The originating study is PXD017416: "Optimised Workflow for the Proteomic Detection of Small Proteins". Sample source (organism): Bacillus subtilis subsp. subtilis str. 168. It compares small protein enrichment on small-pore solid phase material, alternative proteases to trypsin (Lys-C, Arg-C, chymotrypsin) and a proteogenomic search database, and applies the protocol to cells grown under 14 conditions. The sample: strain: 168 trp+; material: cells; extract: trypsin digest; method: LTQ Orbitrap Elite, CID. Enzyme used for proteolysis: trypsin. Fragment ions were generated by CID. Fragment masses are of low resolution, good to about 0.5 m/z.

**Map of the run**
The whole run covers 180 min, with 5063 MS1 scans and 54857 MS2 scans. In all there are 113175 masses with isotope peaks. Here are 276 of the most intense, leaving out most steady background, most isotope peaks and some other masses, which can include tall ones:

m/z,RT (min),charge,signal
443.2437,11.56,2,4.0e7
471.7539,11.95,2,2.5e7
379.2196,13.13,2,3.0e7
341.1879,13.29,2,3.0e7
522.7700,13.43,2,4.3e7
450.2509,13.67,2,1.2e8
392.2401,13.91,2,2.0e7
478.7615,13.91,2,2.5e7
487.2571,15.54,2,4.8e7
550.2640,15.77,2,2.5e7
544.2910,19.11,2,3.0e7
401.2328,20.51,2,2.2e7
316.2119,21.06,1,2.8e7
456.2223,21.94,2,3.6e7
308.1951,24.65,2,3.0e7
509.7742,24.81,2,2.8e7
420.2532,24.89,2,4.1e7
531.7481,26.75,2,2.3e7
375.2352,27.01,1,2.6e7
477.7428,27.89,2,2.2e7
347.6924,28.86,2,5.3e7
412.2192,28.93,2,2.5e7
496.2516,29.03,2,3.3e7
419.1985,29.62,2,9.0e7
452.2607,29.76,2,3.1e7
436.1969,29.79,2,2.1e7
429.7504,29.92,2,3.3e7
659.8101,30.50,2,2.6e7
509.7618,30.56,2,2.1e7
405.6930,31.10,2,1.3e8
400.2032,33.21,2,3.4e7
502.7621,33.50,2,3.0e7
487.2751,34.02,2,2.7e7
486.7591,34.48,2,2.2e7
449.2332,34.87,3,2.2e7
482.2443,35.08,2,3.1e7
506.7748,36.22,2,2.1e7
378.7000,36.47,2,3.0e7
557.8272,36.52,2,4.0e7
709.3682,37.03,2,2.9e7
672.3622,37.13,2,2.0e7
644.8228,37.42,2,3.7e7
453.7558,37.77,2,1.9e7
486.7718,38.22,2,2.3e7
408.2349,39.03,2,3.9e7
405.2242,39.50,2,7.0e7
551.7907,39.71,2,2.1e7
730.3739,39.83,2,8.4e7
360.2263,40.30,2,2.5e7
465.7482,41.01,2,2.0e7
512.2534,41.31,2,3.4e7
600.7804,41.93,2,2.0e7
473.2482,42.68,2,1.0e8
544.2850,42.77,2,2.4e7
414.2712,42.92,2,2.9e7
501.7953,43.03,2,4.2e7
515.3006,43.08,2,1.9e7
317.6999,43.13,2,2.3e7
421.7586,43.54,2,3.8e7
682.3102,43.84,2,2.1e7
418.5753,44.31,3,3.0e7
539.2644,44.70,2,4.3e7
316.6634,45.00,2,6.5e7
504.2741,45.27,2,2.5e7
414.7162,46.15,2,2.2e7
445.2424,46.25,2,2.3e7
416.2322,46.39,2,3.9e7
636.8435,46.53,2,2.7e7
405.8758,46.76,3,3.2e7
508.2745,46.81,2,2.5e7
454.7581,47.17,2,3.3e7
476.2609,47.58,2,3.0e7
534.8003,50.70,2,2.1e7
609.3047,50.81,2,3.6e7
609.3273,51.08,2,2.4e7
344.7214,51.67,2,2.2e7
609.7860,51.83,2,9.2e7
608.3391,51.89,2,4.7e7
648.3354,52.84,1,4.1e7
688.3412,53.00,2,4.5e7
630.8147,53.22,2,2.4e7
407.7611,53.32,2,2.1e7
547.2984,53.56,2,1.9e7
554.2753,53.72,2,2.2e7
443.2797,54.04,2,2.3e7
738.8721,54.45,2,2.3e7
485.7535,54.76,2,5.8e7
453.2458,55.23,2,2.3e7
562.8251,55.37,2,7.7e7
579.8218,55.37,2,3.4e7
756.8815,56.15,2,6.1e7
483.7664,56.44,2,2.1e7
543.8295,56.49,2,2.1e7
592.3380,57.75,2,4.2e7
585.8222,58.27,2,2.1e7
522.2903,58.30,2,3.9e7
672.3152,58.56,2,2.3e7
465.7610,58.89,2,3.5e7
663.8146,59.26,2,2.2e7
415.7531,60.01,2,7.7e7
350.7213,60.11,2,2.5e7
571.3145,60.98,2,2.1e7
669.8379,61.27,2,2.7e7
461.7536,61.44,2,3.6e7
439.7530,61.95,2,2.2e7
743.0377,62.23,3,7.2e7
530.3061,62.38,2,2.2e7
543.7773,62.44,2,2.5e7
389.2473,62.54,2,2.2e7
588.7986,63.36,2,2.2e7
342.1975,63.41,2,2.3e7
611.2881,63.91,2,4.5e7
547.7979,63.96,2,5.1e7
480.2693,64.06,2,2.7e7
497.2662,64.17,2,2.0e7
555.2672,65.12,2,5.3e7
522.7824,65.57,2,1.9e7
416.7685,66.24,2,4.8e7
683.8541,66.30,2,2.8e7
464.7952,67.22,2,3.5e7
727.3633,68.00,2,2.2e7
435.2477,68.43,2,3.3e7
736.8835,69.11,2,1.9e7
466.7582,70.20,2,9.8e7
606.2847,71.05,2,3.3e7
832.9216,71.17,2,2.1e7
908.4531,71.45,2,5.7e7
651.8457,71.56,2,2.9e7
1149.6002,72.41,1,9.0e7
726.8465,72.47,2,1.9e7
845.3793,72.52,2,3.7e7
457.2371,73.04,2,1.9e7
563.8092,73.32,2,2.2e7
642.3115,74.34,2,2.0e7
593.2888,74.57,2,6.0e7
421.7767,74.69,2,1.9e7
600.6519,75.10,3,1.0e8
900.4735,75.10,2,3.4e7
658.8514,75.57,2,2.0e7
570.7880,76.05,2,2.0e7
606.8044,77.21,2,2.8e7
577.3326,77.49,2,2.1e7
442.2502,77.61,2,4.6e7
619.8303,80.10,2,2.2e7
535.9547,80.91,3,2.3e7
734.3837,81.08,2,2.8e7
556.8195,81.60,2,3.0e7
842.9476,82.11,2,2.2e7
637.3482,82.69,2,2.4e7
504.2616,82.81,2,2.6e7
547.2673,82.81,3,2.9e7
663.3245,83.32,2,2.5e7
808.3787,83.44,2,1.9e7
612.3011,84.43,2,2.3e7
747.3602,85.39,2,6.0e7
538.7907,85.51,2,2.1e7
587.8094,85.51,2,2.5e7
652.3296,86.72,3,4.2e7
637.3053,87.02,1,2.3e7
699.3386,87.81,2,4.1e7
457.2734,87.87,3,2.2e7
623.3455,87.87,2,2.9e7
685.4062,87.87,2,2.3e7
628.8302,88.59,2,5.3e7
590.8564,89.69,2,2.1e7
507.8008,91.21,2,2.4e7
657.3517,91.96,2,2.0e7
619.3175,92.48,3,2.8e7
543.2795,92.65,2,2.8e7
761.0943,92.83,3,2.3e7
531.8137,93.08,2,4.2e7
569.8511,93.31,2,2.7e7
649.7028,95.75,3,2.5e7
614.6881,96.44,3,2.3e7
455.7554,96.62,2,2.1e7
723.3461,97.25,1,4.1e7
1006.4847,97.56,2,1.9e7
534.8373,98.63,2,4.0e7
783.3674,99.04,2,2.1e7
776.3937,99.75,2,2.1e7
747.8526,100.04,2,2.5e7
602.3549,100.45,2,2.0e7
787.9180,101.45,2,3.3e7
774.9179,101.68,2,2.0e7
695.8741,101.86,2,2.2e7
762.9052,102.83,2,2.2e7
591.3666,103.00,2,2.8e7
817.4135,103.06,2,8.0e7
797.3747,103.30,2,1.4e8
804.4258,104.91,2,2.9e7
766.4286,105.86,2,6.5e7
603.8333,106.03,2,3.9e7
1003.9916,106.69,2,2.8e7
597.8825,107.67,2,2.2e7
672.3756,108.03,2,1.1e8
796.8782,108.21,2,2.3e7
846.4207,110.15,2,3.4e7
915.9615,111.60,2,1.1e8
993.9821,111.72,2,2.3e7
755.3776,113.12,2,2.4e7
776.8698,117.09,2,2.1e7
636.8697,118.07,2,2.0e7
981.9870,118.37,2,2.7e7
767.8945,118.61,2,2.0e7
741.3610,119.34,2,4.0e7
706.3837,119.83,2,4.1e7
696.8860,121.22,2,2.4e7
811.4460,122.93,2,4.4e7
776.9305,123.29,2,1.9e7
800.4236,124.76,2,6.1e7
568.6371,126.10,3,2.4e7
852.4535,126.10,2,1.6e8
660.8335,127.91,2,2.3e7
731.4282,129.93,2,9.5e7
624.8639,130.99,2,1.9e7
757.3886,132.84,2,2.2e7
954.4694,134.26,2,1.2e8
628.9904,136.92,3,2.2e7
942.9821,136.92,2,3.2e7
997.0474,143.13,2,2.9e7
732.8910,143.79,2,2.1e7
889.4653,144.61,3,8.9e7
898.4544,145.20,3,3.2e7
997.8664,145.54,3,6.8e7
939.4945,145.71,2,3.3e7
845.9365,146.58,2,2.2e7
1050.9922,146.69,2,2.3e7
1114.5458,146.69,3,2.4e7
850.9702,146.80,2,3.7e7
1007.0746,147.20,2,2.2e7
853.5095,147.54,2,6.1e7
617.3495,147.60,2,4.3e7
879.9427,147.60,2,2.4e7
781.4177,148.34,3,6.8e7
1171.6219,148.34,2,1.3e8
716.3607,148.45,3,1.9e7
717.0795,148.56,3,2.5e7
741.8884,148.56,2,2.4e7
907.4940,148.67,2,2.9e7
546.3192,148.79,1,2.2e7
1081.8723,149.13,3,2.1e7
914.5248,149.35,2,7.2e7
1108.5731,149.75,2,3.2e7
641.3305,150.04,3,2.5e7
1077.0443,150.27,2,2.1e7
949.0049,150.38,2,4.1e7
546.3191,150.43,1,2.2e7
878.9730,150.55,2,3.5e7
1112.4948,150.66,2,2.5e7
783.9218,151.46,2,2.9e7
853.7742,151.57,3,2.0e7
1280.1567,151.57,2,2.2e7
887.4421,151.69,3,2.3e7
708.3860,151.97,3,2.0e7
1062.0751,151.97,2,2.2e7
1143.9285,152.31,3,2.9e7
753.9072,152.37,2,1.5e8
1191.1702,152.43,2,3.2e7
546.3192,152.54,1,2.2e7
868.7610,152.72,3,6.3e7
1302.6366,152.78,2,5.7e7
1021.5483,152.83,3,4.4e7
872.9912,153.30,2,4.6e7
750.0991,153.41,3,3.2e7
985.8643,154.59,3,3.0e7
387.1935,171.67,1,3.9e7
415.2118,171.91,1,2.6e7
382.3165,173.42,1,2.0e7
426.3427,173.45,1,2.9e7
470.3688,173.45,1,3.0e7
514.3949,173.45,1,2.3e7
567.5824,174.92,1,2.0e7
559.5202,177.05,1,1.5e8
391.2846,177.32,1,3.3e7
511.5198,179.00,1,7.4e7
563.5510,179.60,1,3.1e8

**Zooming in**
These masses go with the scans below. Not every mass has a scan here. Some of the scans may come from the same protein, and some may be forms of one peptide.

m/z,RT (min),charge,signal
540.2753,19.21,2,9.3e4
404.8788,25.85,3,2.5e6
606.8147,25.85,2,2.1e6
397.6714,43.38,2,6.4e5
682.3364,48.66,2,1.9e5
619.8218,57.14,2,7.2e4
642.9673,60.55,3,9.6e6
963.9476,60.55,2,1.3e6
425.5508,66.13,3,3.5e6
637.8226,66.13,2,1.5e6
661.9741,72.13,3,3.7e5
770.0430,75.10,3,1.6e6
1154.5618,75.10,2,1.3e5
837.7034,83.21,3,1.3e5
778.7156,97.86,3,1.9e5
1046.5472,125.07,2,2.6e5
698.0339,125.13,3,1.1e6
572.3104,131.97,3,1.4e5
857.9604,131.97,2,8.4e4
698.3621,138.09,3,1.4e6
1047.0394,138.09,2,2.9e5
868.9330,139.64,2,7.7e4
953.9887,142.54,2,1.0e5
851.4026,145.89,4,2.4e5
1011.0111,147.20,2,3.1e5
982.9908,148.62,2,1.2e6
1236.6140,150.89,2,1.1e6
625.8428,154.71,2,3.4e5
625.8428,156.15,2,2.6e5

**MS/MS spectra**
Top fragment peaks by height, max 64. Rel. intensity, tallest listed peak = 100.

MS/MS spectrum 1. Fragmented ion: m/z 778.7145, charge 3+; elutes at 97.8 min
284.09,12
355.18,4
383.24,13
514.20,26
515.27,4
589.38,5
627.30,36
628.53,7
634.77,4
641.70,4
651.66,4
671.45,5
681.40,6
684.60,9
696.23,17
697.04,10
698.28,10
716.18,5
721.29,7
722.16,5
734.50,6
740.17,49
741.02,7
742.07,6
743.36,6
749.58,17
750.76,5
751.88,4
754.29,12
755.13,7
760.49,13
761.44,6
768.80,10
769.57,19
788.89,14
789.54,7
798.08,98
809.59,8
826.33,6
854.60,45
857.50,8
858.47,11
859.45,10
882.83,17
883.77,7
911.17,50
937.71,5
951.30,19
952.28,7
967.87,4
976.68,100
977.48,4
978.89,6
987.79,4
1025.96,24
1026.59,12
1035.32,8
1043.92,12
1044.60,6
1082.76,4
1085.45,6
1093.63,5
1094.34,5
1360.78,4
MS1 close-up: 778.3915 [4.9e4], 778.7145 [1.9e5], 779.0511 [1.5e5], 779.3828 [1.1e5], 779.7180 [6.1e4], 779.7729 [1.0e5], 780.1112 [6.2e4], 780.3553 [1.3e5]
Assignment: (+26)-SGLVMLLPHGYEGQGPEHSSGR
How sure: doubtful, 35%
Alternatives: none
Source protein: 2-oxoglutarate dehydrogenase E1 component (odhA, P23129), if the peptide is right
Peak identities: 284.09 [b3+]; 355.18 [a4+]; 383.24 [b4+]; 514.20 [b5+]; 515.27 [b5+ M+1]; 627.30 [b6+]; 684.60 [y19+++]; 749.58 [y14++]; 788.89 [y15-H2O++]; 798.08 [y15++]; 826.33 [y8+]; 854.60 [y16++]; 911.17 [y17++]; 976.68 [y18++]; 1025.96 [y19++]; 1082.76 [y20++]

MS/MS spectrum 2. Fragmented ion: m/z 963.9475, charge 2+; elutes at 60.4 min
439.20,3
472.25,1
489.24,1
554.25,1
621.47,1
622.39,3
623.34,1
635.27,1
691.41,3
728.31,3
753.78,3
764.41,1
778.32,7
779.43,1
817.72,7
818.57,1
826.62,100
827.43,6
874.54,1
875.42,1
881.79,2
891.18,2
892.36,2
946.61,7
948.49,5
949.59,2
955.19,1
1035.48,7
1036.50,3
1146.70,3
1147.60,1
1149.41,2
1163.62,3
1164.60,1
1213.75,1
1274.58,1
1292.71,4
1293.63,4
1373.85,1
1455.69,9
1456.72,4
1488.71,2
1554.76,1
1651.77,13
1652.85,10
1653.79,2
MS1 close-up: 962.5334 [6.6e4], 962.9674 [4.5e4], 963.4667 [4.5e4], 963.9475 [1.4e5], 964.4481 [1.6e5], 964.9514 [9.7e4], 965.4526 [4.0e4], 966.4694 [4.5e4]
Assignment: FQPVYEQSGLSHDYEK
How sure: confident, 99%
Alternatives: none
Source protein: 2-oxoglutarate dehydrogenase E1 component (odhA, P23129)
Peak identities: 439.20 [y3+]; 472.25 [b4+]; 554.25 [y4+]; 691.41 [y5+]; 728.31 [y12++]; 764.41 [b6+]; 778.32 [y6+]; 779.43 [y6+ M+1]; 826.62 [y14++ or b14++]; 875.42 [b7-NH3+]; 892.36 [b7+]; 948.49 [y8+]; 949.59 [y8+ M+1]; 1035.48 [y9+]; 1036.50 [b9+]; 1163.62 [y10+]; 1164.60 [y10+ M+1]; 1292.71 [y11+]; 1293.63 [y11+ M+1]; 1455.69 [y12+]; 1456.72 [y12+ M+1]; 1488.71 [b13+]; 1651.77 [y14+ or b14+]

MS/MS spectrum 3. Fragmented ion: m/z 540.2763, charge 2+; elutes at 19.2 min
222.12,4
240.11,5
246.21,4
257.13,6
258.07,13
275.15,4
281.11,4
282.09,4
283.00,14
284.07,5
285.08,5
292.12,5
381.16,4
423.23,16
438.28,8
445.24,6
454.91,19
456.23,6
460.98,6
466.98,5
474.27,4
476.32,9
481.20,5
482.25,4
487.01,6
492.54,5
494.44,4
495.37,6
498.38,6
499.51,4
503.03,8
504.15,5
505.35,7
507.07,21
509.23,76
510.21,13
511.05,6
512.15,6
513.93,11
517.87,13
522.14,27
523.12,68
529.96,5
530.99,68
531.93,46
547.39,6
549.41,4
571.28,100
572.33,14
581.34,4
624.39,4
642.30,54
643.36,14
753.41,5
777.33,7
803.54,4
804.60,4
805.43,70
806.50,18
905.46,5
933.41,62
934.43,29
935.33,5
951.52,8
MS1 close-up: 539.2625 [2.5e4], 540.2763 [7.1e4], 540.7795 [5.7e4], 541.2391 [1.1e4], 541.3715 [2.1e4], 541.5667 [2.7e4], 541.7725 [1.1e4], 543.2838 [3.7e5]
Assignment: (cam)-RIEDAYQK
How sure: tentative, 60%
Alternatives: none
Source protein: 2-oxoglutarate dehydrogenase E1 component (odhA, P23129), if the peptide is right
Peak identities: 257.13 [y2-H2O+]; 258.07 [y2-NH3+]; 275.15 [y2+]; 438.28 [b3-H2O+ or y3+]; 456.23 [b3+]; 509.23 [y4+]; 510.21 [y4+ M+1]; 530.99 [parent-H2O++]; 571.28 [b4+]; 572.33 [b4+ M+1]; 642.30 [b5+]; 643.36 [b5+ M+1]; 753.41 [y6+]; 777.33 [a6+]; 805.43 [b6+]; 806.50 [b6+ M+1]; 905.46 [a7+]; 933.41 [b7+]; 934.43 [b7+ M+1]

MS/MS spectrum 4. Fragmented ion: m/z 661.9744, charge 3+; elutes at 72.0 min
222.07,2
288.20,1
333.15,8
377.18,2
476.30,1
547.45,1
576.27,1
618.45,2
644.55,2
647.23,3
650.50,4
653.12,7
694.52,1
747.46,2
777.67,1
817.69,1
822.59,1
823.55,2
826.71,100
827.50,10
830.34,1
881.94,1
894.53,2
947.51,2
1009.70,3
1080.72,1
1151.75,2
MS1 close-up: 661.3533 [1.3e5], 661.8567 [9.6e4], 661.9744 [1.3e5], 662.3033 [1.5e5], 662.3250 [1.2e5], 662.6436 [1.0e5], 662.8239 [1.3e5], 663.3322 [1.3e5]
Assignment: (cam)-FQPVYEQSGLSHDYEK
How sure: doubtful, 35%
Alternatives: none
Source protein: 2-oxoglutarate dehydrogenase E1 component (odhA, P23129), if the peptide is right
Peak identities: 333.15 [b2+]; 826.71 [y14++]

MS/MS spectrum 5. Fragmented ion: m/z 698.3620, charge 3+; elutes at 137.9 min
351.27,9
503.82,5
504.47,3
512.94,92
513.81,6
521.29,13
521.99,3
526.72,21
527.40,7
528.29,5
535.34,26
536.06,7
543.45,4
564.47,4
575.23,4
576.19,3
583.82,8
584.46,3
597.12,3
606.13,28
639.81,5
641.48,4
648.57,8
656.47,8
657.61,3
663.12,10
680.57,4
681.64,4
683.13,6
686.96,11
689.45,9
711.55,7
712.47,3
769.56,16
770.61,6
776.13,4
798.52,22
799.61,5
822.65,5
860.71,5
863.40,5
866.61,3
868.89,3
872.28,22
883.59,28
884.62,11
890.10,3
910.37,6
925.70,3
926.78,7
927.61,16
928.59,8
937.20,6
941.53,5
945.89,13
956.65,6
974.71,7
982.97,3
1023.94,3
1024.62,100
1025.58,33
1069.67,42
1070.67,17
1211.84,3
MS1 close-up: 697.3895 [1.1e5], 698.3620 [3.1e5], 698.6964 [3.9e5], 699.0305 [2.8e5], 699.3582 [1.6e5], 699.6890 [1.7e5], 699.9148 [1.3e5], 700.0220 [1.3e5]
Assignment: KLN(deam)GELINWPESFNVFGK
How sure: fairly confident, 95%
Alternatives: none
Source protein: 2-oxoglutarate dehydrogenase E1 component (odhA, P23129)
Peak identities: 351.27 [y3+]; 512.94 [y9++]; 535.34 [b9++]; 543.45 [b5+]; 564.47 [y5+]; 606.13 [y10++]; 648.57 [b11++]; 656.47 [b6+]; 657.61 [b6+ M+1]; 663.12 [y11++]; 711.55 [y6+]; 712.47 [y6+ M+1]; 769.56 [b7+]; 770.61 [b7+ M+1]; 776.13 [y13++]; 798.52 [y7+]; 799.61 [y7+ M+1]; 822.65 [b14++]; 866.61 [b8-NH3+]; 872.28 [b15++]; 883.59 [b8+]; 884.62 [b8+ M+1]; 926.78 [y16++]; 927.61 [y8+]; 928.59 [y8+ M+1]; 945.89 [b16++]; 1024.62 [y9+]; 1025.58 [y9+ M+1]; 1069.67 [b9+]; 1070.67 [b9+ M+1]

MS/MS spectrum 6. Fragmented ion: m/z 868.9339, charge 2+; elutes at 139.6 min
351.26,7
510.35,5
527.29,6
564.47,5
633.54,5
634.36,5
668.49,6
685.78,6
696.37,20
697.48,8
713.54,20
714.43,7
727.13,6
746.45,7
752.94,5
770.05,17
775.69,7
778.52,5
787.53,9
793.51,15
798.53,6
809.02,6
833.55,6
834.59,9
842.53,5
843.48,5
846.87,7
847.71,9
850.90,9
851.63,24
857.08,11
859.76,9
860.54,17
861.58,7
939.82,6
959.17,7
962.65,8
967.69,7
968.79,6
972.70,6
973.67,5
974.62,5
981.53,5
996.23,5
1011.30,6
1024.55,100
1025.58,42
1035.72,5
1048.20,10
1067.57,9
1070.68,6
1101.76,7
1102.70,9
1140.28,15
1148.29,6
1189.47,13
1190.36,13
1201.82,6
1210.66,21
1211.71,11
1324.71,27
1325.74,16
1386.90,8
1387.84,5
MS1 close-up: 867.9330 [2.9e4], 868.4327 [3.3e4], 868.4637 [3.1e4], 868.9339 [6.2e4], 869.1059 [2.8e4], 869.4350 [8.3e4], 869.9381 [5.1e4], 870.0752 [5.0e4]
Compared with scan 5, the neutral mass is about 356.21 Da lighter. Recurring here: that scan's y3+, y5+, y7+ and y9+. Shifted by that mass: that scan's b8+ to 527.29 (b5+ here), b9+ to 713.54 (b6+ here).
Assignment: GELINWPESFNVFGK
How sure: confident, 99%
Alternatives: none
Source protein: 2-oxoglutarate dehydrogenase E1 component (odhA, P23129)
Peak identities: 351.26 [y3+]; 510.35 [b5-NH3+]; 527.29 [b5+]; 564.47 [y5+]; 696.37 [b6-NH3+]; 697.48 [b6-NH3+ M+1]; 713.54 [b6+]; 714.43 [b6+ M+1]; 793.51 [b7-NH3+]; 798.53 [y7+]; 859.76 [parent-H2O++]; 1024.55 [y9+]; 1025.58 [y9+ M+1]; 1210.66 [y10+]; 1211.71 [y10+ M+1]; 1324.71 [y11+]; 1325.74 [y11+ M+1]; 1386.90 [b12+]; 1387.84 [b12+ M+1]

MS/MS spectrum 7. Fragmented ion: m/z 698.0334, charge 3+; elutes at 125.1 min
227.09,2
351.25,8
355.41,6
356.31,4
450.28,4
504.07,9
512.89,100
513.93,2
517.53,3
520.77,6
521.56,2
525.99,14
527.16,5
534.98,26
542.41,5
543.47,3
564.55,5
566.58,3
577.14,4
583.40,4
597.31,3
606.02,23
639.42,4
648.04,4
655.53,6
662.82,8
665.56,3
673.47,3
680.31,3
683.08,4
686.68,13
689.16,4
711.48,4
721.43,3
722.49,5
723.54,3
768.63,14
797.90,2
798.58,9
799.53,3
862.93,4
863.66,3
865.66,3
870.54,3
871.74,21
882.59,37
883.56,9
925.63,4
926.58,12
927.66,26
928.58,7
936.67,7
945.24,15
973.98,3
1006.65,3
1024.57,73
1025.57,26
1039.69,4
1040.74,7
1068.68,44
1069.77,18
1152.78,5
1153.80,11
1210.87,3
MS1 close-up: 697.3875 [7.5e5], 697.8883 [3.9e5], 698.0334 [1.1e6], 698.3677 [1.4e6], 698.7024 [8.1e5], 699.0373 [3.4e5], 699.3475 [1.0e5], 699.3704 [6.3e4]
Against scan 5, the neutral mass is about 0.99 Da lighter. Recurring here: scan 5's y5+, y6+, y7+, y8+, y9+, y9++, y10++ and y11++.
Assignment: KLNGELINWPESFNVFGK
How sure: confident, 99%
Alternatives: none
Source protein: 2-oxoglutarate dehydrogenase E1 component (odhA, P23129)
Peak identities: 351.25 [y3+]; 450.28 [y4+]; 504.07 [y9-H2O++]; 512.89 [y9++]; 525.99 [b9-H2O++]; 534.98 [b9++]; 542.41 [b5+]; 564.55 [y5+]; 583.40 [b10++]; 606.02 [y10++]; 648.04 [b11++]; 655.53 [b6+]; 662.82 [y11++]; 711.48 [y6+]; 768.63 [b7+]; 798.58 [y7+]; 799.53 [y7+ M+1]; 865.66 [b8-NH3+]; 871.74 [b15++]; 882.59 [b8+]; 883.56 [b8+ M+1]; 927.66 [y8+]; 928.58 [y8+ M+1]; 945.24 [b16++]; 1024.57 [y9+]; 1025.57 [y9+ M+1]; 1068.68 [b9+]; 1069.77 [b9+ M+1]

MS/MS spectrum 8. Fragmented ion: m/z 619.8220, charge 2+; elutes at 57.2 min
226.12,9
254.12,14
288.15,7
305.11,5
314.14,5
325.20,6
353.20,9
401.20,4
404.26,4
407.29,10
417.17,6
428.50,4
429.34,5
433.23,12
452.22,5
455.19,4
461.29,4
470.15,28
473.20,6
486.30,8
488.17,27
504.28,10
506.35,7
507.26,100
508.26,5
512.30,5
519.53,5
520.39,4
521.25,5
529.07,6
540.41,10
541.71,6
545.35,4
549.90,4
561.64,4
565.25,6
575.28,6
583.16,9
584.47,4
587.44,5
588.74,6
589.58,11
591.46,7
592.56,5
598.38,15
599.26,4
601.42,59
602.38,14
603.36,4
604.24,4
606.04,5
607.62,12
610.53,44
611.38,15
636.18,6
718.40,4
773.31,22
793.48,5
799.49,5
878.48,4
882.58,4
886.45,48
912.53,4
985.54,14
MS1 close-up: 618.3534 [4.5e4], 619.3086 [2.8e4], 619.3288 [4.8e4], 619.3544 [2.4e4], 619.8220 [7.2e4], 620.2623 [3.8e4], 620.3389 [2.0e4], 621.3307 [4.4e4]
Assignment: (+26)-NLVLHDSETGK
How sure: leaning, 80%
Alternatives: none
Source protein: 2-oxoglutarate dehydrogenase E1 component (odhA, P23129), if the peptide is right
Peak identities: 226.12 [a2+]; 254.12 [b2+]; 288.15 [y3-NH3+]; 305.11 [y3+]; 325.20 [a3+]; 353.20 [b3+]; 417.17 [y4-NH3+]; 504.28 [y5-NH3+]; 521.25 [y5+]; 603.36 [b5+]; 610.53 [parent-H2O++]; 636.18 [y6+]; 718.40 [b6+]; 773.31 [y7+]; 886.45 [y8+]; 985.54 [y9+]

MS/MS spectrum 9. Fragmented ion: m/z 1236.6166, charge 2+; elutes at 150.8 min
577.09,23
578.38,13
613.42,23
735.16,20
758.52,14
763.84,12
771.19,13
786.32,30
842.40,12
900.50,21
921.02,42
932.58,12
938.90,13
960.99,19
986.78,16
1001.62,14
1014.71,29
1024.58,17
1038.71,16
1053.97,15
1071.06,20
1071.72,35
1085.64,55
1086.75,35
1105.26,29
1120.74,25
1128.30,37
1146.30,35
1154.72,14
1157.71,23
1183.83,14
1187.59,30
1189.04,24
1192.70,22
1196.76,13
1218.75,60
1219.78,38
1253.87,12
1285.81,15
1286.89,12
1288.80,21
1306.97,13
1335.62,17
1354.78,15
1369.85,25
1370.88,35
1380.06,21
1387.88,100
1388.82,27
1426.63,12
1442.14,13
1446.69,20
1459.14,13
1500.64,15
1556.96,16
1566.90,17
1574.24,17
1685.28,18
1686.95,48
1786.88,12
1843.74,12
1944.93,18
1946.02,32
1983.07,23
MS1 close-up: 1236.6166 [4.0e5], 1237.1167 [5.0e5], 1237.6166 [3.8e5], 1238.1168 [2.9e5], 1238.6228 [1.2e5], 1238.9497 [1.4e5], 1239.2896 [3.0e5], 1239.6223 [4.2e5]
Assignment: FLQLAAENNWTVANLTSAAQYF
How sure: leaning, 80%
Alternatives: none
Source protein: 2-oxoglutarate dehydrogenase E1 component (odhA, P23129), if the peptide is right
Peak identities: 900.50 [y8+]; 1001.62 [b9+]; 1014.71 [y9+]; 1085.64 [y10+]; 1086.75 [y10+ M+1]; 1187.59 [b10+]; 1285.81 [y12+]; 1286.89 [y12+ M+1]; 1288.80 [b11+]; 1369.85 [b12-H2O+]; 1370.88 [b12-NH3+]; 1387.88 [b12+]; 1388.82 [b12+ M+1]; 1786.88 [b16+]; 1944.93 [b18+]

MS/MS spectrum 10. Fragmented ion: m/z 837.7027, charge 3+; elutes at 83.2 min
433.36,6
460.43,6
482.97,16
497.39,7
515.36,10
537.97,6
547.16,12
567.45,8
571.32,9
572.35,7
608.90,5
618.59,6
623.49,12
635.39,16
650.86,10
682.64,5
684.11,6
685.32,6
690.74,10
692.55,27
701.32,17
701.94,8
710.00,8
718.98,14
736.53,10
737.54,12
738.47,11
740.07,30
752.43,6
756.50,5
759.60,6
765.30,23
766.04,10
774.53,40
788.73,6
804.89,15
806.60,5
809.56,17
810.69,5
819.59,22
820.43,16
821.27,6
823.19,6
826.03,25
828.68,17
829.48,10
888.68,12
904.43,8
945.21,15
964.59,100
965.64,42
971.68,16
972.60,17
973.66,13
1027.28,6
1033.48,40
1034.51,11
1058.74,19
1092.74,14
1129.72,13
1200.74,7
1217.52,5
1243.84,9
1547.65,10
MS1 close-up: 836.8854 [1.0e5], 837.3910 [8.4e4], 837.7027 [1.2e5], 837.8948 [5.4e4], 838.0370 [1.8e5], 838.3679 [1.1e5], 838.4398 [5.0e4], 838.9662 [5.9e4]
Assignment: (cam)-YGHNEMDEPSTTQPMLYDAVR
How sure: doubtful, 15%
Alternatives: YGH(cam)NEMDEPSTTQPMLYDAVR, doubtful, 10%
Source protein: 2-oxoglutarate dehydrogenase E1 component (odhA, P23129), if the peptide is right
Peak identities for the leading candidate: 460.43 [y4+]; 482.97 [y8++]; 547.16 [y9++]; 623.49 [y5+]; 650.86 [b11-H2O++]; 682.64 [y12-H2O++]; 701.32 [b12-H2O++]; 736.53 [y6+]; 740.07 [y13++]; 774.53 [b13++]; 823.19 [b14++]; 888.68 [b15++]; 904.43 [b7+]; 945.21 [b16++]; 964.59 [y8+]; 965.64 [y8+ M+1]; 1033.48 [b8+]; 1034.51 [b8+ M+1]; 1092.74 [y9+]; 1217.52 [b10+]; 1547.65 [b13+]

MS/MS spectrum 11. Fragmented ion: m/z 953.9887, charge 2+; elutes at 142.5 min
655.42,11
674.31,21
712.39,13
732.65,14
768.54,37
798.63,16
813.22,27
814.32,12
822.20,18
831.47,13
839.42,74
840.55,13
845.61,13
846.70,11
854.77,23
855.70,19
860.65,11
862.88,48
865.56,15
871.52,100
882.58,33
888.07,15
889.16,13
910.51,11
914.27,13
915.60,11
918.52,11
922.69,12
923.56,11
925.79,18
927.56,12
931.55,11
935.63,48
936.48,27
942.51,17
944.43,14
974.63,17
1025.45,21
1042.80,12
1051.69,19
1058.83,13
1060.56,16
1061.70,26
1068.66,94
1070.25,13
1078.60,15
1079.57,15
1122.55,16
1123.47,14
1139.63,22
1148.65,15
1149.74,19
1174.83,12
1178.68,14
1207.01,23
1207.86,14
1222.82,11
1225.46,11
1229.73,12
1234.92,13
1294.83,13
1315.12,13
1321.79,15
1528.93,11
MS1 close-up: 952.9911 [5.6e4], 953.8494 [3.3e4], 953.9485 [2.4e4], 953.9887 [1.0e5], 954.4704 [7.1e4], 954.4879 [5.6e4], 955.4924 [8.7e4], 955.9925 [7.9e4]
Relative to scan 7, the neutral mass is about 185.12 Da lighter. Shared peaks include that scan's b6+, b7+, b8+, b9+ and b15++. Moved by the same mass: that scan's y9+ to 839.42 (y7+ here).
Assignment: KLNGELINWPESFNVF
How sure: confident, 99%
Alternatives: none
Source protein: 2-oxoglutarate dehydrogenase E1 component (odhA, P23129)
Peak identities: 655.42 [b6+]; 768.54 [b7+]; 839.42 [y7+]; 840.55 [y7+ M+1]; 865.56 [b8-NH3+]; 871.52 [b15++]; 882.58 [b8+]; 1025.45 [y8+]; 1068.66 [b9+]; 1122.55 [y9-NH3+]; 1123.47 [y9-NH3+ M+1]; 1139.63 [y9+]; 1148.65 [b10-NH3+]; 1294.83 [b11+]; 1528.93 [b13+]

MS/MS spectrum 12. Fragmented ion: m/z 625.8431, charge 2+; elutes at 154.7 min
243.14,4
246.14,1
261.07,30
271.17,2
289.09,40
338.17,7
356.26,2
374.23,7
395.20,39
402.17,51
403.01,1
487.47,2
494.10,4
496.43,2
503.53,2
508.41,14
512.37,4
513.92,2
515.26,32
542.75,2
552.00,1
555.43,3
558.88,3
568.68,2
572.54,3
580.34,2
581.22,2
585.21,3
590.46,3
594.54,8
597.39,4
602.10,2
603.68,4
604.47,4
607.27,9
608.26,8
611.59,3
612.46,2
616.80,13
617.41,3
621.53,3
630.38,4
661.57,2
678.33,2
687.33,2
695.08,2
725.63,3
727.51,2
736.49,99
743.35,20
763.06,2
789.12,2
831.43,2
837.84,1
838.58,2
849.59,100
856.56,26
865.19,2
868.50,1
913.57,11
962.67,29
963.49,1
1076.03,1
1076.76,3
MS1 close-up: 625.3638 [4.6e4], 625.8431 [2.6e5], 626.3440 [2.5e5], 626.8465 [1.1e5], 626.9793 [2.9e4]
Assignment: (+26)-DFLIDLIGYR
How sure: fairly confident, 90%
Alternatives: none
Source protein: 2-oxoglutarate dehydrogenase E1 component (odhA, P23129)
Peak identities: 261.07 [a2+]; 289.09 [b2+]; 338.17 [y2+]; 374.23 [a3+]; 395.20 [y3+]; 402.17 [b3+]; 403.01 [b3+ M+1]; 508.41 [y4+]; 515.26 [b4+]; 555.43 [y9++]; 604.47 [y5-NH3+]; 616.80 [parent-H2O++]; 621.53 [y5+]; 630.38 [b5+]; 725.63 [b6-H2O+]; 736.49 [y6+]; 743.35 [b6+]; 838.58 [b7-H2O+]; 849.59 [y7+]; 856.56 [b7+]; 913.57 [b8+]; 962.67 [y8+]; 963.49 [y8+ M+1]; 1076.76 [b9+]

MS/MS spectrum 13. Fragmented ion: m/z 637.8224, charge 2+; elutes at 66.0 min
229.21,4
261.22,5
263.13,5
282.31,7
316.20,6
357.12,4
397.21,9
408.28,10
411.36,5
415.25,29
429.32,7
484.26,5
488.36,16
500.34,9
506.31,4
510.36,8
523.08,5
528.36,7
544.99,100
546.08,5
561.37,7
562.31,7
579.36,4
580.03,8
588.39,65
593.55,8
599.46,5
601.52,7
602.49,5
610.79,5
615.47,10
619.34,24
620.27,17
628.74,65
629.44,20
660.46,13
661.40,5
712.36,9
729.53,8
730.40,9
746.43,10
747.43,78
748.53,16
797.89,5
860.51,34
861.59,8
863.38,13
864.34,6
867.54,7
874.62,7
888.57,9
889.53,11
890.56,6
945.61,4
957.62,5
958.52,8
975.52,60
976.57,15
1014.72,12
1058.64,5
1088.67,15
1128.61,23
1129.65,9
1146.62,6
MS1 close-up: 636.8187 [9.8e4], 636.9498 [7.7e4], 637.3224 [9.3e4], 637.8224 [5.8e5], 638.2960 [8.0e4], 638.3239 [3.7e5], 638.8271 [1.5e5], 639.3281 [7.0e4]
Assignment: VSIDISDHFNK
How sure: confident, 99%
Alternatives: none
Source protein: 2-oxoglutarate dehydrogenase E1 component (odhA, P23129)
Peak identities: 261.22 [y2+]; 282.31 [b3-H2O+]; 397.21 [b4-H2O+]; 408.28 [y3+]; 415.25 [b4+]; 488.36 [y8++]; 500.34 [a5+]; 510.36 [b5-H2O+]; 544.99 [y9++]; 588.39 [y10++]; 615.47 [b6+]; 628.74 [parent-H2O++]; 660.46 [y5+]; 661.40 [y5+ M+1]; 712.36 [b7-H2O+]; 730.40 [b7+]; 747.43 [y6+]; 748.53 [y6+ M+1]; 860.51 [y7+]; 861.59 [y7+ M+1]; 867.54 [b8+]; 957.62 [y8-H2O+]; 958.52 [y8-NH3+]; 975.52 [y8+]; 976.57 [y8+ M+1]; 1088.67 [y9+]; 1128.61 [b10+]; 1129.65 [b10+ M+1]

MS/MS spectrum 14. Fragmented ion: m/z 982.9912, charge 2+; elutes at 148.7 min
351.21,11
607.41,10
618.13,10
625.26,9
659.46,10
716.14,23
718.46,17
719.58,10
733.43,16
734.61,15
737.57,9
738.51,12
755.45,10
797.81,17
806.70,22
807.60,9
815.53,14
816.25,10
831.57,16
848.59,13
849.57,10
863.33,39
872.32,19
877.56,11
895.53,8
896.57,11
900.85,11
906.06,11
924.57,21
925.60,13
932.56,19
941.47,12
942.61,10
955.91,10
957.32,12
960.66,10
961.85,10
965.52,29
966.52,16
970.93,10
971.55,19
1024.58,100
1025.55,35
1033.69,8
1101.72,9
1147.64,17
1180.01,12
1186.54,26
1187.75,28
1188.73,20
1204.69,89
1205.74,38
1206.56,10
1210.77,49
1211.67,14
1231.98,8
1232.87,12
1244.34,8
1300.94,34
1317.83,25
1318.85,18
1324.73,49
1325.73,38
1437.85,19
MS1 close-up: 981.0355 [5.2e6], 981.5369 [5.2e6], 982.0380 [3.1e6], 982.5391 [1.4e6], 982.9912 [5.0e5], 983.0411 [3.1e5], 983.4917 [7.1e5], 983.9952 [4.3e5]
Against scan 5, this peptide measures about 128.10 Da lighter. Shared peaks include that scan's y3+ and y9+. Moved by the same mass: that scan's b8+ to 755.45 (b7+ here), b9+ to 941.47 (b8+ here).
Assignment: LN(deam)GELINWPESFNVFGK
How sure: leaning, 75%
Alternatives: none
Source protein: 2-oxoglutarate dehydrogenase E1 component (odhA, P23129), if the peptide is right
Peak identities: 351.21 [y3+]; 737.57 [b7-H2O+]; 738.51 [b7-NH3+]; 755.45 [b7+]; 924.57 [b8-NH3+]; 925.60 [b8-NH3+ M+1]; 941.47 [b8+]; 1024.58 [y9+]; 1025.55 [y9+ M+1]; 1210.77 [y10+]; 1211.67 [y10+ M+1]; 1324.73 [y11+]; 1325.73 [y11+ M+1]; 1437.85 [y12+]

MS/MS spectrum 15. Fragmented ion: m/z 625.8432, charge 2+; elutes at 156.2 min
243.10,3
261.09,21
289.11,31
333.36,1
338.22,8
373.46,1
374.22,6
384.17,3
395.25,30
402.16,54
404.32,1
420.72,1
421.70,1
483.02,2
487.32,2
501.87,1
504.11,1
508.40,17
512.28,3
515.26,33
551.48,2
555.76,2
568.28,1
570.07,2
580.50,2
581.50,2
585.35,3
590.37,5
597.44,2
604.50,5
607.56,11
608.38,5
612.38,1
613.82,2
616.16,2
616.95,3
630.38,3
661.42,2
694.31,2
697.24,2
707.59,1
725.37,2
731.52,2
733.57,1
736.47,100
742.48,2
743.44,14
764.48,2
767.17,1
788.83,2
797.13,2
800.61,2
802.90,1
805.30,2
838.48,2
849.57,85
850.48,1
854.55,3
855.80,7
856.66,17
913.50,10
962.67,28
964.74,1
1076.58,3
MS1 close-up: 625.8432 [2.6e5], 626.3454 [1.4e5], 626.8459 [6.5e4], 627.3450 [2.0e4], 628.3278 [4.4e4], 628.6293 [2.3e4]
Same precursor as scan 12. Shared peaks include that scan's b8+, b9+, y2+, y3+, y4+, y6+, y7+ and y8+.
Assignment: (+26)-DFLIDLIGYR
How sure: fairly confident, 85%
Alternatives: none
Source protein: 2-oxoglutarate dehydrogenase E1 component (odhA, P23129)
Peak identities: 261.09 [a2+]; 289.11 [b2+]; 338.22 [y2+]; 374.22 [a3+]; 384.17 [b3-H2O+]; 395.25 [y3+]; 402.16 [b3+]; 487.32 [a4+]; 508.40 [y4+]; 515.26 [b4+]; 616.95 [parent-H2O++]; 630.38 [b5+]; 725.37 [b6-H2O+]; 736.47 [y6+]; 743.44 [b6+]; 849.57 [y7+]; 850.48 [y7+ M+1]; 856.66 [b7+]; 913.50 [b8+]; 962.67 [y8+]; 1076.58 [b9+]

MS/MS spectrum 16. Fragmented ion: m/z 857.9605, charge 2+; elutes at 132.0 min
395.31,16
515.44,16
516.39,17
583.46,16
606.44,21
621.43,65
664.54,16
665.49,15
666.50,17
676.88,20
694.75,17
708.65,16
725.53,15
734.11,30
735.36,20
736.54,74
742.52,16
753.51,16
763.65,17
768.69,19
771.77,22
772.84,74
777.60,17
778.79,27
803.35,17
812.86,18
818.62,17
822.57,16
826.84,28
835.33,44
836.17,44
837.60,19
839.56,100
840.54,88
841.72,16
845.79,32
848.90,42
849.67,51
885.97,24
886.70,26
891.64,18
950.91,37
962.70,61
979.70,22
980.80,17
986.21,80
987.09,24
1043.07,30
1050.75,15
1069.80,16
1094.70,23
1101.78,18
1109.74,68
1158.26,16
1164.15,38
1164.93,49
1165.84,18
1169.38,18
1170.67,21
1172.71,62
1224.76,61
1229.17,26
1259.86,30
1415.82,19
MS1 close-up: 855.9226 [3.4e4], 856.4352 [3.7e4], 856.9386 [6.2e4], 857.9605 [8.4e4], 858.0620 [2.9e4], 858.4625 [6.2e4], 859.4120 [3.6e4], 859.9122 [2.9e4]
Relative to scan 15, this peptide measures about 464.23 Da heavier. The peaks in common include scan 15's y3+, y6+ and y8+. Moved by the same mass: that scan's b2+ to 753.51 (b6+ here), b4+ to 979.70 (b8+ here), b5+ to 1094.70 (b9+ here).
Assignment: TFNKDFLIDLIGYR
How sure: confident, 99%
Alternatives: none
Source protein: 2-oxoglutarate dehydrogenase E1 component (odhA, P23129)
Peak identities: 395.31 [y3+]; 606.44 [b5+]; 621.43 [y5+]; 734.11 [y12++]; 736.54 [y6+]; 753.51 [b6+]; 848.90 [parent-H2O++]; 962.70 [y8+]; 979.70 [b8+]; 980.80 [b8+ M+1]; 1094.70 [b9+]; 1109.74 [y9+]; 1224.76 [y10+]

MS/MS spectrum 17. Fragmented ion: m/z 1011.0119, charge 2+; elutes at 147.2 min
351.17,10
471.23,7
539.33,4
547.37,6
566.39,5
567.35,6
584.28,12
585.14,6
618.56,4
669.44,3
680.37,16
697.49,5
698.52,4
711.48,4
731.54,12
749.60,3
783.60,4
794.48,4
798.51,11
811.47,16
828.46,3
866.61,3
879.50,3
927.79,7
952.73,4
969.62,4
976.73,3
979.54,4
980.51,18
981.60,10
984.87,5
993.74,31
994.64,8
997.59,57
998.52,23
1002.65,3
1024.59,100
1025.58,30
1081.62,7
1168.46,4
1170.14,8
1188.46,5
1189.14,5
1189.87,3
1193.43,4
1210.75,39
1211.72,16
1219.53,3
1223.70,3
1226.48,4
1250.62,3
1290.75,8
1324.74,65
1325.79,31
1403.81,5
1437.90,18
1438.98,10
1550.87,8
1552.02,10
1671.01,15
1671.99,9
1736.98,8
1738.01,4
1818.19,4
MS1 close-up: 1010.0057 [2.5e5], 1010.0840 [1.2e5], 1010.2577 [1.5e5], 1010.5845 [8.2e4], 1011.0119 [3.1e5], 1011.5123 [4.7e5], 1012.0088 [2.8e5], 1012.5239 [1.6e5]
Compared with scan 7, this peptide measures about 71.07 Da lighter. The peaks in common include that scan's y3+, y6+, y7+ and y9+. Moved by the same mass: that scan's b5+ to 471.23 (b4+ here), b6+ to 584.28 (b5+ here), b7+ to 697.49 (b6+ here), b8+ to 811.47 (b7+ here), b9+ to 997.59 (b8+ here).
Assignment: (cam)-LNGELINWPESFNVFGK
How sure: leaning, 65%
Alternatives: none
Source protein: 2-oxoglutarate dehydrogenase E1 component (odhA, P23129), if the peptide is right
Peak identities: 351.17 [y3+]; 471.23 [b4+]; 547.37 [y5-NH3+]; 566.39 [b5-H2O+]; 567.35 [b5-NH3+]; 584.28 [b5+]; 669.44 [a6+]; 680.37 [b6-NH3+]; 697.49 [b6+]; 711.48 [y6+]; 783.60 [a7+]; 794.48 [b7-NH3+]; 798.51 [y7+]; 811.47 [b7+]; 969.62 [a8+]; 979.54 [b8-H2O+]; 980.51 [b8-NH3+]; 981.60 [b8-NH3+ M+1]; 997.59 [b8+]; 998.52 [b8+ M+1]; 1024.59 [y9+]; 1025.58 [y9+ M+1]; 1210.75 [y10+]; 1211.72 [y10+ M+1]; 1223.70 [b10+]; 1324.74 [y11+]; 1325.79 [y11+ M+1]; 1437.90 [y12+]; 1438.98 [y12+ M+1]; 1550.87 [y13+]; 1671.01 [b14+]; 1671.99 [b14+ M+1]; 1736.98 [y15+]; 1738.01 [y15+ M+1]

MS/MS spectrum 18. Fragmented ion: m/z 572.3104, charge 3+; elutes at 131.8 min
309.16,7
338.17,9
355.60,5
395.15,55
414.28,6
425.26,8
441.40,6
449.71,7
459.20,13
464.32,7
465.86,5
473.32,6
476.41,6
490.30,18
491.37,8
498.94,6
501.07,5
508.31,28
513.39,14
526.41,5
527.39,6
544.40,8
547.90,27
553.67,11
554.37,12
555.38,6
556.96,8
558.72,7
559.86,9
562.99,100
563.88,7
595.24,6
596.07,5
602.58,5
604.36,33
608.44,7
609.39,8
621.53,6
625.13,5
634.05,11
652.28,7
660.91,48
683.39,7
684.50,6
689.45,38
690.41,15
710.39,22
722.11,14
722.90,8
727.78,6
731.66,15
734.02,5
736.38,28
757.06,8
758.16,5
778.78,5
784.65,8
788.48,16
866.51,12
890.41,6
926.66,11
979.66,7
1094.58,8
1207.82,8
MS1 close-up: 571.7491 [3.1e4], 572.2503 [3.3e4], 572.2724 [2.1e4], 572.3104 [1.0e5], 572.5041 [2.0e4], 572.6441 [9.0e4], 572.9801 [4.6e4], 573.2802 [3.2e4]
Same neutral mass as scan 16, in a different charge state and at about the same time. Recurring here: that scan's b8+, b9+, y3+, y6+ and y12++.
Assignment: TFNKDFLIDLIGYR
How sure: confident, 99%
Alternatives: none
Source protein: 2-oxoglutarate dehydrogenase E1 component (odhA, P23129)
Peak identities: 338.17 [y2+]; 395.15 [y3+]; 490.30 [b8++ or y4-H2O+]; 508.31 [y4+]; 547.90 [b9++]; 604.36 [b10++]; 660.91 [b11++]; 689.45 [b12++]; 734.02 [y12++]; 736.38 [y6+]; 866.51 [b7+]; 979.66 [b8+]; 1094.58 [b9+]

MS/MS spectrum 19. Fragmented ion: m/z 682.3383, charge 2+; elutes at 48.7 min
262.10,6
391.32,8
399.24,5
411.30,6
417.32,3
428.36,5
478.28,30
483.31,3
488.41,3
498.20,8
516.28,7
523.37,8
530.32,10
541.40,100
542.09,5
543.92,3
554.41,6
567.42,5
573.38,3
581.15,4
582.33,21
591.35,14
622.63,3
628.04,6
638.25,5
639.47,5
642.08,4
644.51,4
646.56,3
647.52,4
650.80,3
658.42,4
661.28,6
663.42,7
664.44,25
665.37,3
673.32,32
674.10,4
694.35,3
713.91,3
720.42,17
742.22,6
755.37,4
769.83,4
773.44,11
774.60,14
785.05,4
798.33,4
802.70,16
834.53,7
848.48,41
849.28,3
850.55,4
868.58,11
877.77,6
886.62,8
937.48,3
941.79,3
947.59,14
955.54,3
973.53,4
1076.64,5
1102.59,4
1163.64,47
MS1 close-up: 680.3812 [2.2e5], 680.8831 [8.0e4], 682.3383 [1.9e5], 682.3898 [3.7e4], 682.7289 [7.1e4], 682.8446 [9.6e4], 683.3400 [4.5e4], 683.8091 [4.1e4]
Assignment: TVSEVQELSESR
How sure: confident, 99%
Alternatives: none
Source protein: 2-oxoglutarate dehydrogenase E1 component (odhA, P23129)
Peak identities: 262.10 [y2+]; 391.32 [y3+]; 399.24 [b4-H2O+]; 417.32 [b4+]; 478.28 [y4+]; 488.41 [a5+]; 516.28 [b5+]; 582.33 [y10++]; 591.35 [y5+]; 644.51 [b6+]; 673.32 [parent-H2O++]; 720.42 [y6+]; 755.37 [b7-H2O+]; 773.44 [b7+]; 848.48 [y7+]; 849.28 [y7+ M+1]; 868.58 [b8-H2O+]; 886.62 [b8+]; 947.59 [y8+]; 955.54 [b9-H2O+]; 973.53 [b9+]; 1076.64 [y9+]; 1102.59 [b10+]; 1163.64 [y10+]

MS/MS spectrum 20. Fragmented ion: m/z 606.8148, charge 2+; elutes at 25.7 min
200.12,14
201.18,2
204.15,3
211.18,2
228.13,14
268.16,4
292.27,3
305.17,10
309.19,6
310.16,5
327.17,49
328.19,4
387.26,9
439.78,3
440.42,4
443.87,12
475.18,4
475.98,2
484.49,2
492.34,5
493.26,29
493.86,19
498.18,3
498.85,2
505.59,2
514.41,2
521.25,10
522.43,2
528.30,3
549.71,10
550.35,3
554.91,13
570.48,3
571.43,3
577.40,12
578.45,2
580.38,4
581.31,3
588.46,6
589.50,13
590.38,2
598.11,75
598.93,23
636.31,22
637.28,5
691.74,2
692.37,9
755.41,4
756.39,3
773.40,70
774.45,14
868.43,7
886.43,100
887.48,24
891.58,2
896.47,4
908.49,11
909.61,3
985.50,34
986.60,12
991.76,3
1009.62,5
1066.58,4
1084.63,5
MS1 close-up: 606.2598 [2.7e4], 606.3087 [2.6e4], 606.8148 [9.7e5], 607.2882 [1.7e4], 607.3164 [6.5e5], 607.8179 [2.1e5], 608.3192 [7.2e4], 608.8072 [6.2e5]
Assignment: NLVLHDSETGK
How sure: confident, 99%
Alternatives: none
Source protein: 2-oxoglutarate dehydrogenase E1 component (odhA, P23129)
Peak identities: 200.12 [a2+]; 204.15 [y2+]; 211.18 [b2-NH3+]; 228.13 [b2+]; 305.17 [y3+]; 309.19 [b3-H2O+]; 327.17 [b3+]; 387.26 [y7++]; 440.42 [b4+]; 443.87 [y8++]; 493.26 [y9++]; 521.25 [y5+]; 522.43 [y5+ M+1]; 549.71 [y10++]; 577.40 [b5+]; 578.45 [b5+ M+1]; 598.11 [parent-H2O++]; 636.31 [y6+]; 637.28 [y6+ M+1]; 692.37 [b6+]; 755.41 [y7-H2O+]; 773.40 [y7+]; 774.45 [y7+ M+1]; 868.43 [y8-H2O+]; 886.43 [y8+]; 887.48 [y8+ M+1]; 908.49 [b8+]; 909.61 [b8+ M+1]; 985.50 [y9+]; 986.60 [y9+ M+1]; 1009.62 [b9+]; 1066.58 [b10+]

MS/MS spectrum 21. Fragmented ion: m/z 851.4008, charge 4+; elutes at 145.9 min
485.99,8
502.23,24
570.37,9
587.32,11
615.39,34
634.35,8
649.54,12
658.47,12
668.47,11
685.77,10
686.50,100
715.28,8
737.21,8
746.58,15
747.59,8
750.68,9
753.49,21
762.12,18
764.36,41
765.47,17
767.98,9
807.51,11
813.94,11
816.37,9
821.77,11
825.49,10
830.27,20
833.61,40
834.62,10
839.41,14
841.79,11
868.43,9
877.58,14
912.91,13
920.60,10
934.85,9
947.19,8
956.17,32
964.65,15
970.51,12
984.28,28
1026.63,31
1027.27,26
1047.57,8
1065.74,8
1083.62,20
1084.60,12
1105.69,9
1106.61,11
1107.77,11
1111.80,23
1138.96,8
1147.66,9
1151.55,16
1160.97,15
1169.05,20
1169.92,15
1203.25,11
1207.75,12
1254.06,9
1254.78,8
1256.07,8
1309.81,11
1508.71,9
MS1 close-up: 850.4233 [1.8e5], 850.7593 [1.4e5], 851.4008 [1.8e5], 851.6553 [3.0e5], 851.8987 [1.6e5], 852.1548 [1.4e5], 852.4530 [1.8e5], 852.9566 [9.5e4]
Assignment: EHTAC(cam)EIELPEPVSN(deam)GFPDVDTSIDFDVLR
How sure: tentative, 45%
Alternatives: EHTAC(cam)EIELPEPVSNGFPDVDTSIDFDVLR at M+1, doubtful, 35%
Source protein: 2-oxoglutarate dehydrogenase E1 component (odhA, P23129), if the peptide is right
Peak identities for the leading candidate: 485.99 [b8++]; 502.23 [y4+]; 649.54 [y5+]; 746.58 [y13++ or y6-H2O+]; 753.49 [b13++]; 764.36 [y6+]; 765.47 [y6+ M+1]; 877.58 [y7+]; 956.17 [b17++]; 964.65 [y8+]; 970.51 [b8+]; 1047.57 [y19++ or y9-H2O+]; 1065.74 [y9+]; 1083.62 [b9+]; 1084.60 [b9+ M+1]; 1254.78 [b23-H2O++]; 1309.81 [b11+]; 1508.71 [b27++]

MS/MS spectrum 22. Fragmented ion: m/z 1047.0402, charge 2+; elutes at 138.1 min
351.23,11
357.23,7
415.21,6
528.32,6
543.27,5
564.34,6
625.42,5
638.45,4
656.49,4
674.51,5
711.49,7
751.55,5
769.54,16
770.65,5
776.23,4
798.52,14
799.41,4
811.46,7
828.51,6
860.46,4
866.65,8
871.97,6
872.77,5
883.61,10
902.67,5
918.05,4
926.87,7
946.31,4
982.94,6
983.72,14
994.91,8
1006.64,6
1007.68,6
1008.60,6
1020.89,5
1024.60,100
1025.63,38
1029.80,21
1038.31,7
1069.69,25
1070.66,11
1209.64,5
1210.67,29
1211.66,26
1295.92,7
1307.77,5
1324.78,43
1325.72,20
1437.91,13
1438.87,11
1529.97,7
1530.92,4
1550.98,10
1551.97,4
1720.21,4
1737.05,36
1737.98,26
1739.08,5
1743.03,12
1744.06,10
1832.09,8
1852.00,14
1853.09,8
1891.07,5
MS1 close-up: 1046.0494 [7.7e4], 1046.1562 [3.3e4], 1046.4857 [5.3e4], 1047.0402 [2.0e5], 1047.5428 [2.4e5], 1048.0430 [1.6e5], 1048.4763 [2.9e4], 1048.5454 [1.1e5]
Same neutral mass as scan 5, in a different charge state and at about the same time. The peaks in common include that scan's b8+, b9+, y3+, y5+, y6+, y7+, y9+ and y13++.
Assignment: KLN(deam)GELINWPESFNVFGK
How sure: fairly confident, 95%
Alternatives: none
Source protein: 2-oxoglutarate dehydrogenase E1 component (odhA, P23129)
Peak identities: 351.23 [y3+]; 357.23 [b3+]; 543.27 [b5+]; 564.34 [y5+]; 638.45 [b6-H2O+]; 656.49 [b6+]; 711.49 [y6+]; 751.55 [b7-H2O+]; 769.54 [b7+]; 770.65 [b7+ M+1]; 776.23 [y13++]; 798.52 [y7+]; 799.41 [y7+ M+1]; 866.65 [b8-NH3+]; 883.61 [b8+]; 1006.64 [y9-H2O+]; 1024.60 [y9+]; 1025.63 [y9+ M+1]; 1038.31 [parent-H2O++]; 1069.69 [b9+]; 1070.66 [b9+ M+1]; 1210.67 [y10+]; 1211.66 [y10+ M+1]; 1295.92 [b11+]; 1307.77 [y11-NH3+]; 1324.78 [y11+]; 1325.72 [y11+ M+1]; 1437.91 [y12+]; 1438.87 [y12+ M+1]; 1529.97 [b13+]; 1530.92 [b13+ M+1]; 1550.98 [y13+]; 1551.97 [y13+ M+1]; 1737.05 [y15+]; 1737.98 [y15+ M+1]; 1743.03 [b15+]; 1744.06 [b15+ M+1]; 1852.00 [y16+]; 1853.09 [y16+ M+1]

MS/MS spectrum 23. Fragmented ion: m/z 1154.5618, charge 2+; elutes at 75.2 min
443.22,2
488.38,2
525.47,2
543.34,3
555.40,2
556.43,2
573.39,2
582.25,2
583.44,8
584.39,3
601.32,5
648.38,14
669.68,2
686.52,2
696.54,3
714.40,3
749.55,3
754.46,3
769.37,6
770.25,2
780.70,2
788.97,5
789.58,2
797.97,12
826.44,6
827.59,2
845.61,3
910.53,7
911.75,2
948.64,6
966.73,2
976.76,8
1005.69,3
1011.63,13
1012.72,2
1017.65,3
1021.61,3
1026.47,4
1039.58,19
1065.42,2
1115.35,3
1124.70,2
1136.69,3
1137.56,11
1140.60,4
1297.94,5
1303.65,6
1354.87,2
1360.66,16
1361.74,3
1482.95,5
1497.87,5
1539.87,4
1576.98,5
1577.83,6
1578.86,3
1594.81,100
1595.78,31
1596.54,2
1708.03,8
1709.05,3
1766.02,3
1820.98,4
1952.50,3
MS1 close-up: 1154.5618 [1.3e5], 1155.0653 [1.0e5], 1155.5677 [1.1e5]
Assignment: SGLVMLLPHGYEGQGPEHSSGR
How sure: confident, 99%
Alternatives: none
Source protein: 2-oxoglutarate dehydrogenase E1 component (odhA, P23129)
Peak identities: 488.38 [b5+]; 543.34 [y5+]; 573.39 [a6+]; 583.44 [b6-H2O+]; 584.39 [b6-H2O+ M+1]; 601.32 [b6+]; 686.52 [a7+]; 696.54 [b7-H2O+]; 714.40 [b7+]; 749.55 [y14++]; 769.37 [y7+]; 770.25 [y7+ M+1]; 797.97 [y15++]; 826.44 [y8+]; 827.59 [y8+ M+1]; 948.64 [b9+]; 976.76 [y18++]; 1005.69 [b10+]; 1011.63 [y10+]; 1012.72 [y10+ M+1]; 1140.60 [y11+]; 1297.94 [b12+]; 1303.65 [y12+]; 1354.87 [b13+]; 1360.66 [y13+]; 1361.74 [y13+ M+1]; 1482.95 [b14+]; 1497.87 [y14+]; 1539.87 [b15+]; 1576.98 [y15-H2O+]; 1577.83 [y15-NH3+]; 1578.86 [y15-NH3+ M+1]; 1594.81 [y15+]; 1595.78 [y15+ M+1]; 1708.03 [y16+]; 1709.05 [y16+ M+1]; 1766.02 [b17+]; 1820.98 [y17+]

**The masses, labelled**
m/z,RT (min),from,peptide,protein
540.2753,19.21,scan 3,(cam)-RIEDAYQK (uncertain),"odhA, if the peptide is right"
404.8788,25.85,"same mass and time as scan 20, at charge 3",NLVLHDSETGK,odhA
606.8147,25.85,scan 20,NLVLHDSETGK,odhA
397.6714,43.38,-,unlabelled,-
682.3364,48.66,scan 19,TVSEVQELSESR,odhA
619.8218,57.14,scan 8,(+26)-NLVLHDSETGK (uncertain),"odhA, if the peptide is right"
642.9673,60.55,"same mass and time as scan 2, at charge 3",FQPVYEQSGLSHDYEK,odhA
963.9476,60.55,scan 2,FQPVYEQSGLSHDYEK,odhA
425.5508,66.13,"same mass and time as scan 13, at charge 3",VSIDISDHFNK,odhA
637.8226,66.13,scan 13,VSIDISDHFNK,odhA
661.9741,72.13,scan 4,(cam)-FQPVYEQSGLSHDYEK (only a guess),"odhA, if the peptide is right"
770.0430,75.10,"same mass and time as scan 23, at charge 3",SGLVMLLPHGYEGQGPEHSSGR,odhA
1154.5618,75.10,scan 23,SGLVMLLPHGYEGQGPEHSSGR,odhA
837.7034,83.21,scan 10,(cam)-YGHNEMDEPSTTQPMLYDAVR (only a guess),"odhA, if the peptide is right"
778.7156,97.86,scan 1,(+26)-SGLVMLLPHGYEGQGPEHSSGR (only a guess),"odhA, if the peptide is right"
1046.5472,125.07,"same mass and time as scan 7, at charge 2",KLNGELINWPESFNVFGK,odhA
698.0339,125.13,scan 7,KLNGELINWPESFNVFGK,odhA
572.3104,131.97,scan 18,TFNKDFLIDLIGYR,odhA
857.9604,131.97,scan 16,TFNKDFLIDLIGYR,odhA
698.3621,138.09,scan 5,KLN(deam)GELINWPESFNVFGK,odhA
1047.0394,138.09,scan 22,KLN(deam)GELINWPESFNVFGK,odhA
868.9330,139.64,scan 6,GELINWPESFNVFGK,odhA
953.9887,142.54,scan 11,KLNGELINWPESFNVF,odhA
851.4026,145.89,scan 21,EHTAC(cam)EIELPEPVSN(deam)GFPDVDTSIDFDVLR (only a guess),"odhA, if the peptide is right"
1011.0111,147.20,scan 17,(cam)-LNGELINWPESFNVFGK (uncertain),"odhA, if the peptide is right"
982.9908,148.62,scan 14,LN(deam)GELINWPESFNVFGK (uncertain),"odhA, if the peptide is right"
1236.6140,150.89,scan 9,FLQLAAENNWTVANLTSAAQYF (uncertain),"odhA, if the peptide is right"
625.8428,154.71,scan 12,(+26)-DFLIDLIGYR,odhA
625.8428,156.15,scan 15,(+26)-DFLIDLIGYR,odhA

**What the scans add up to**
- Scans 2, 5, 6, 7, 11, 12, 13, 15, 16, 18, 19, 20, 22 and 23: 10 peptides of 2-oxoglutarate dehydrogenase E1 component (odhA, P23129). These scans cover residues 448-461, 560-577, 631-641, 716-737, 794-821 and 832-842 of its 944 residues. Scans 1, 3, 4, 8, 9, 10, 14, 17 and 21 may belong here too.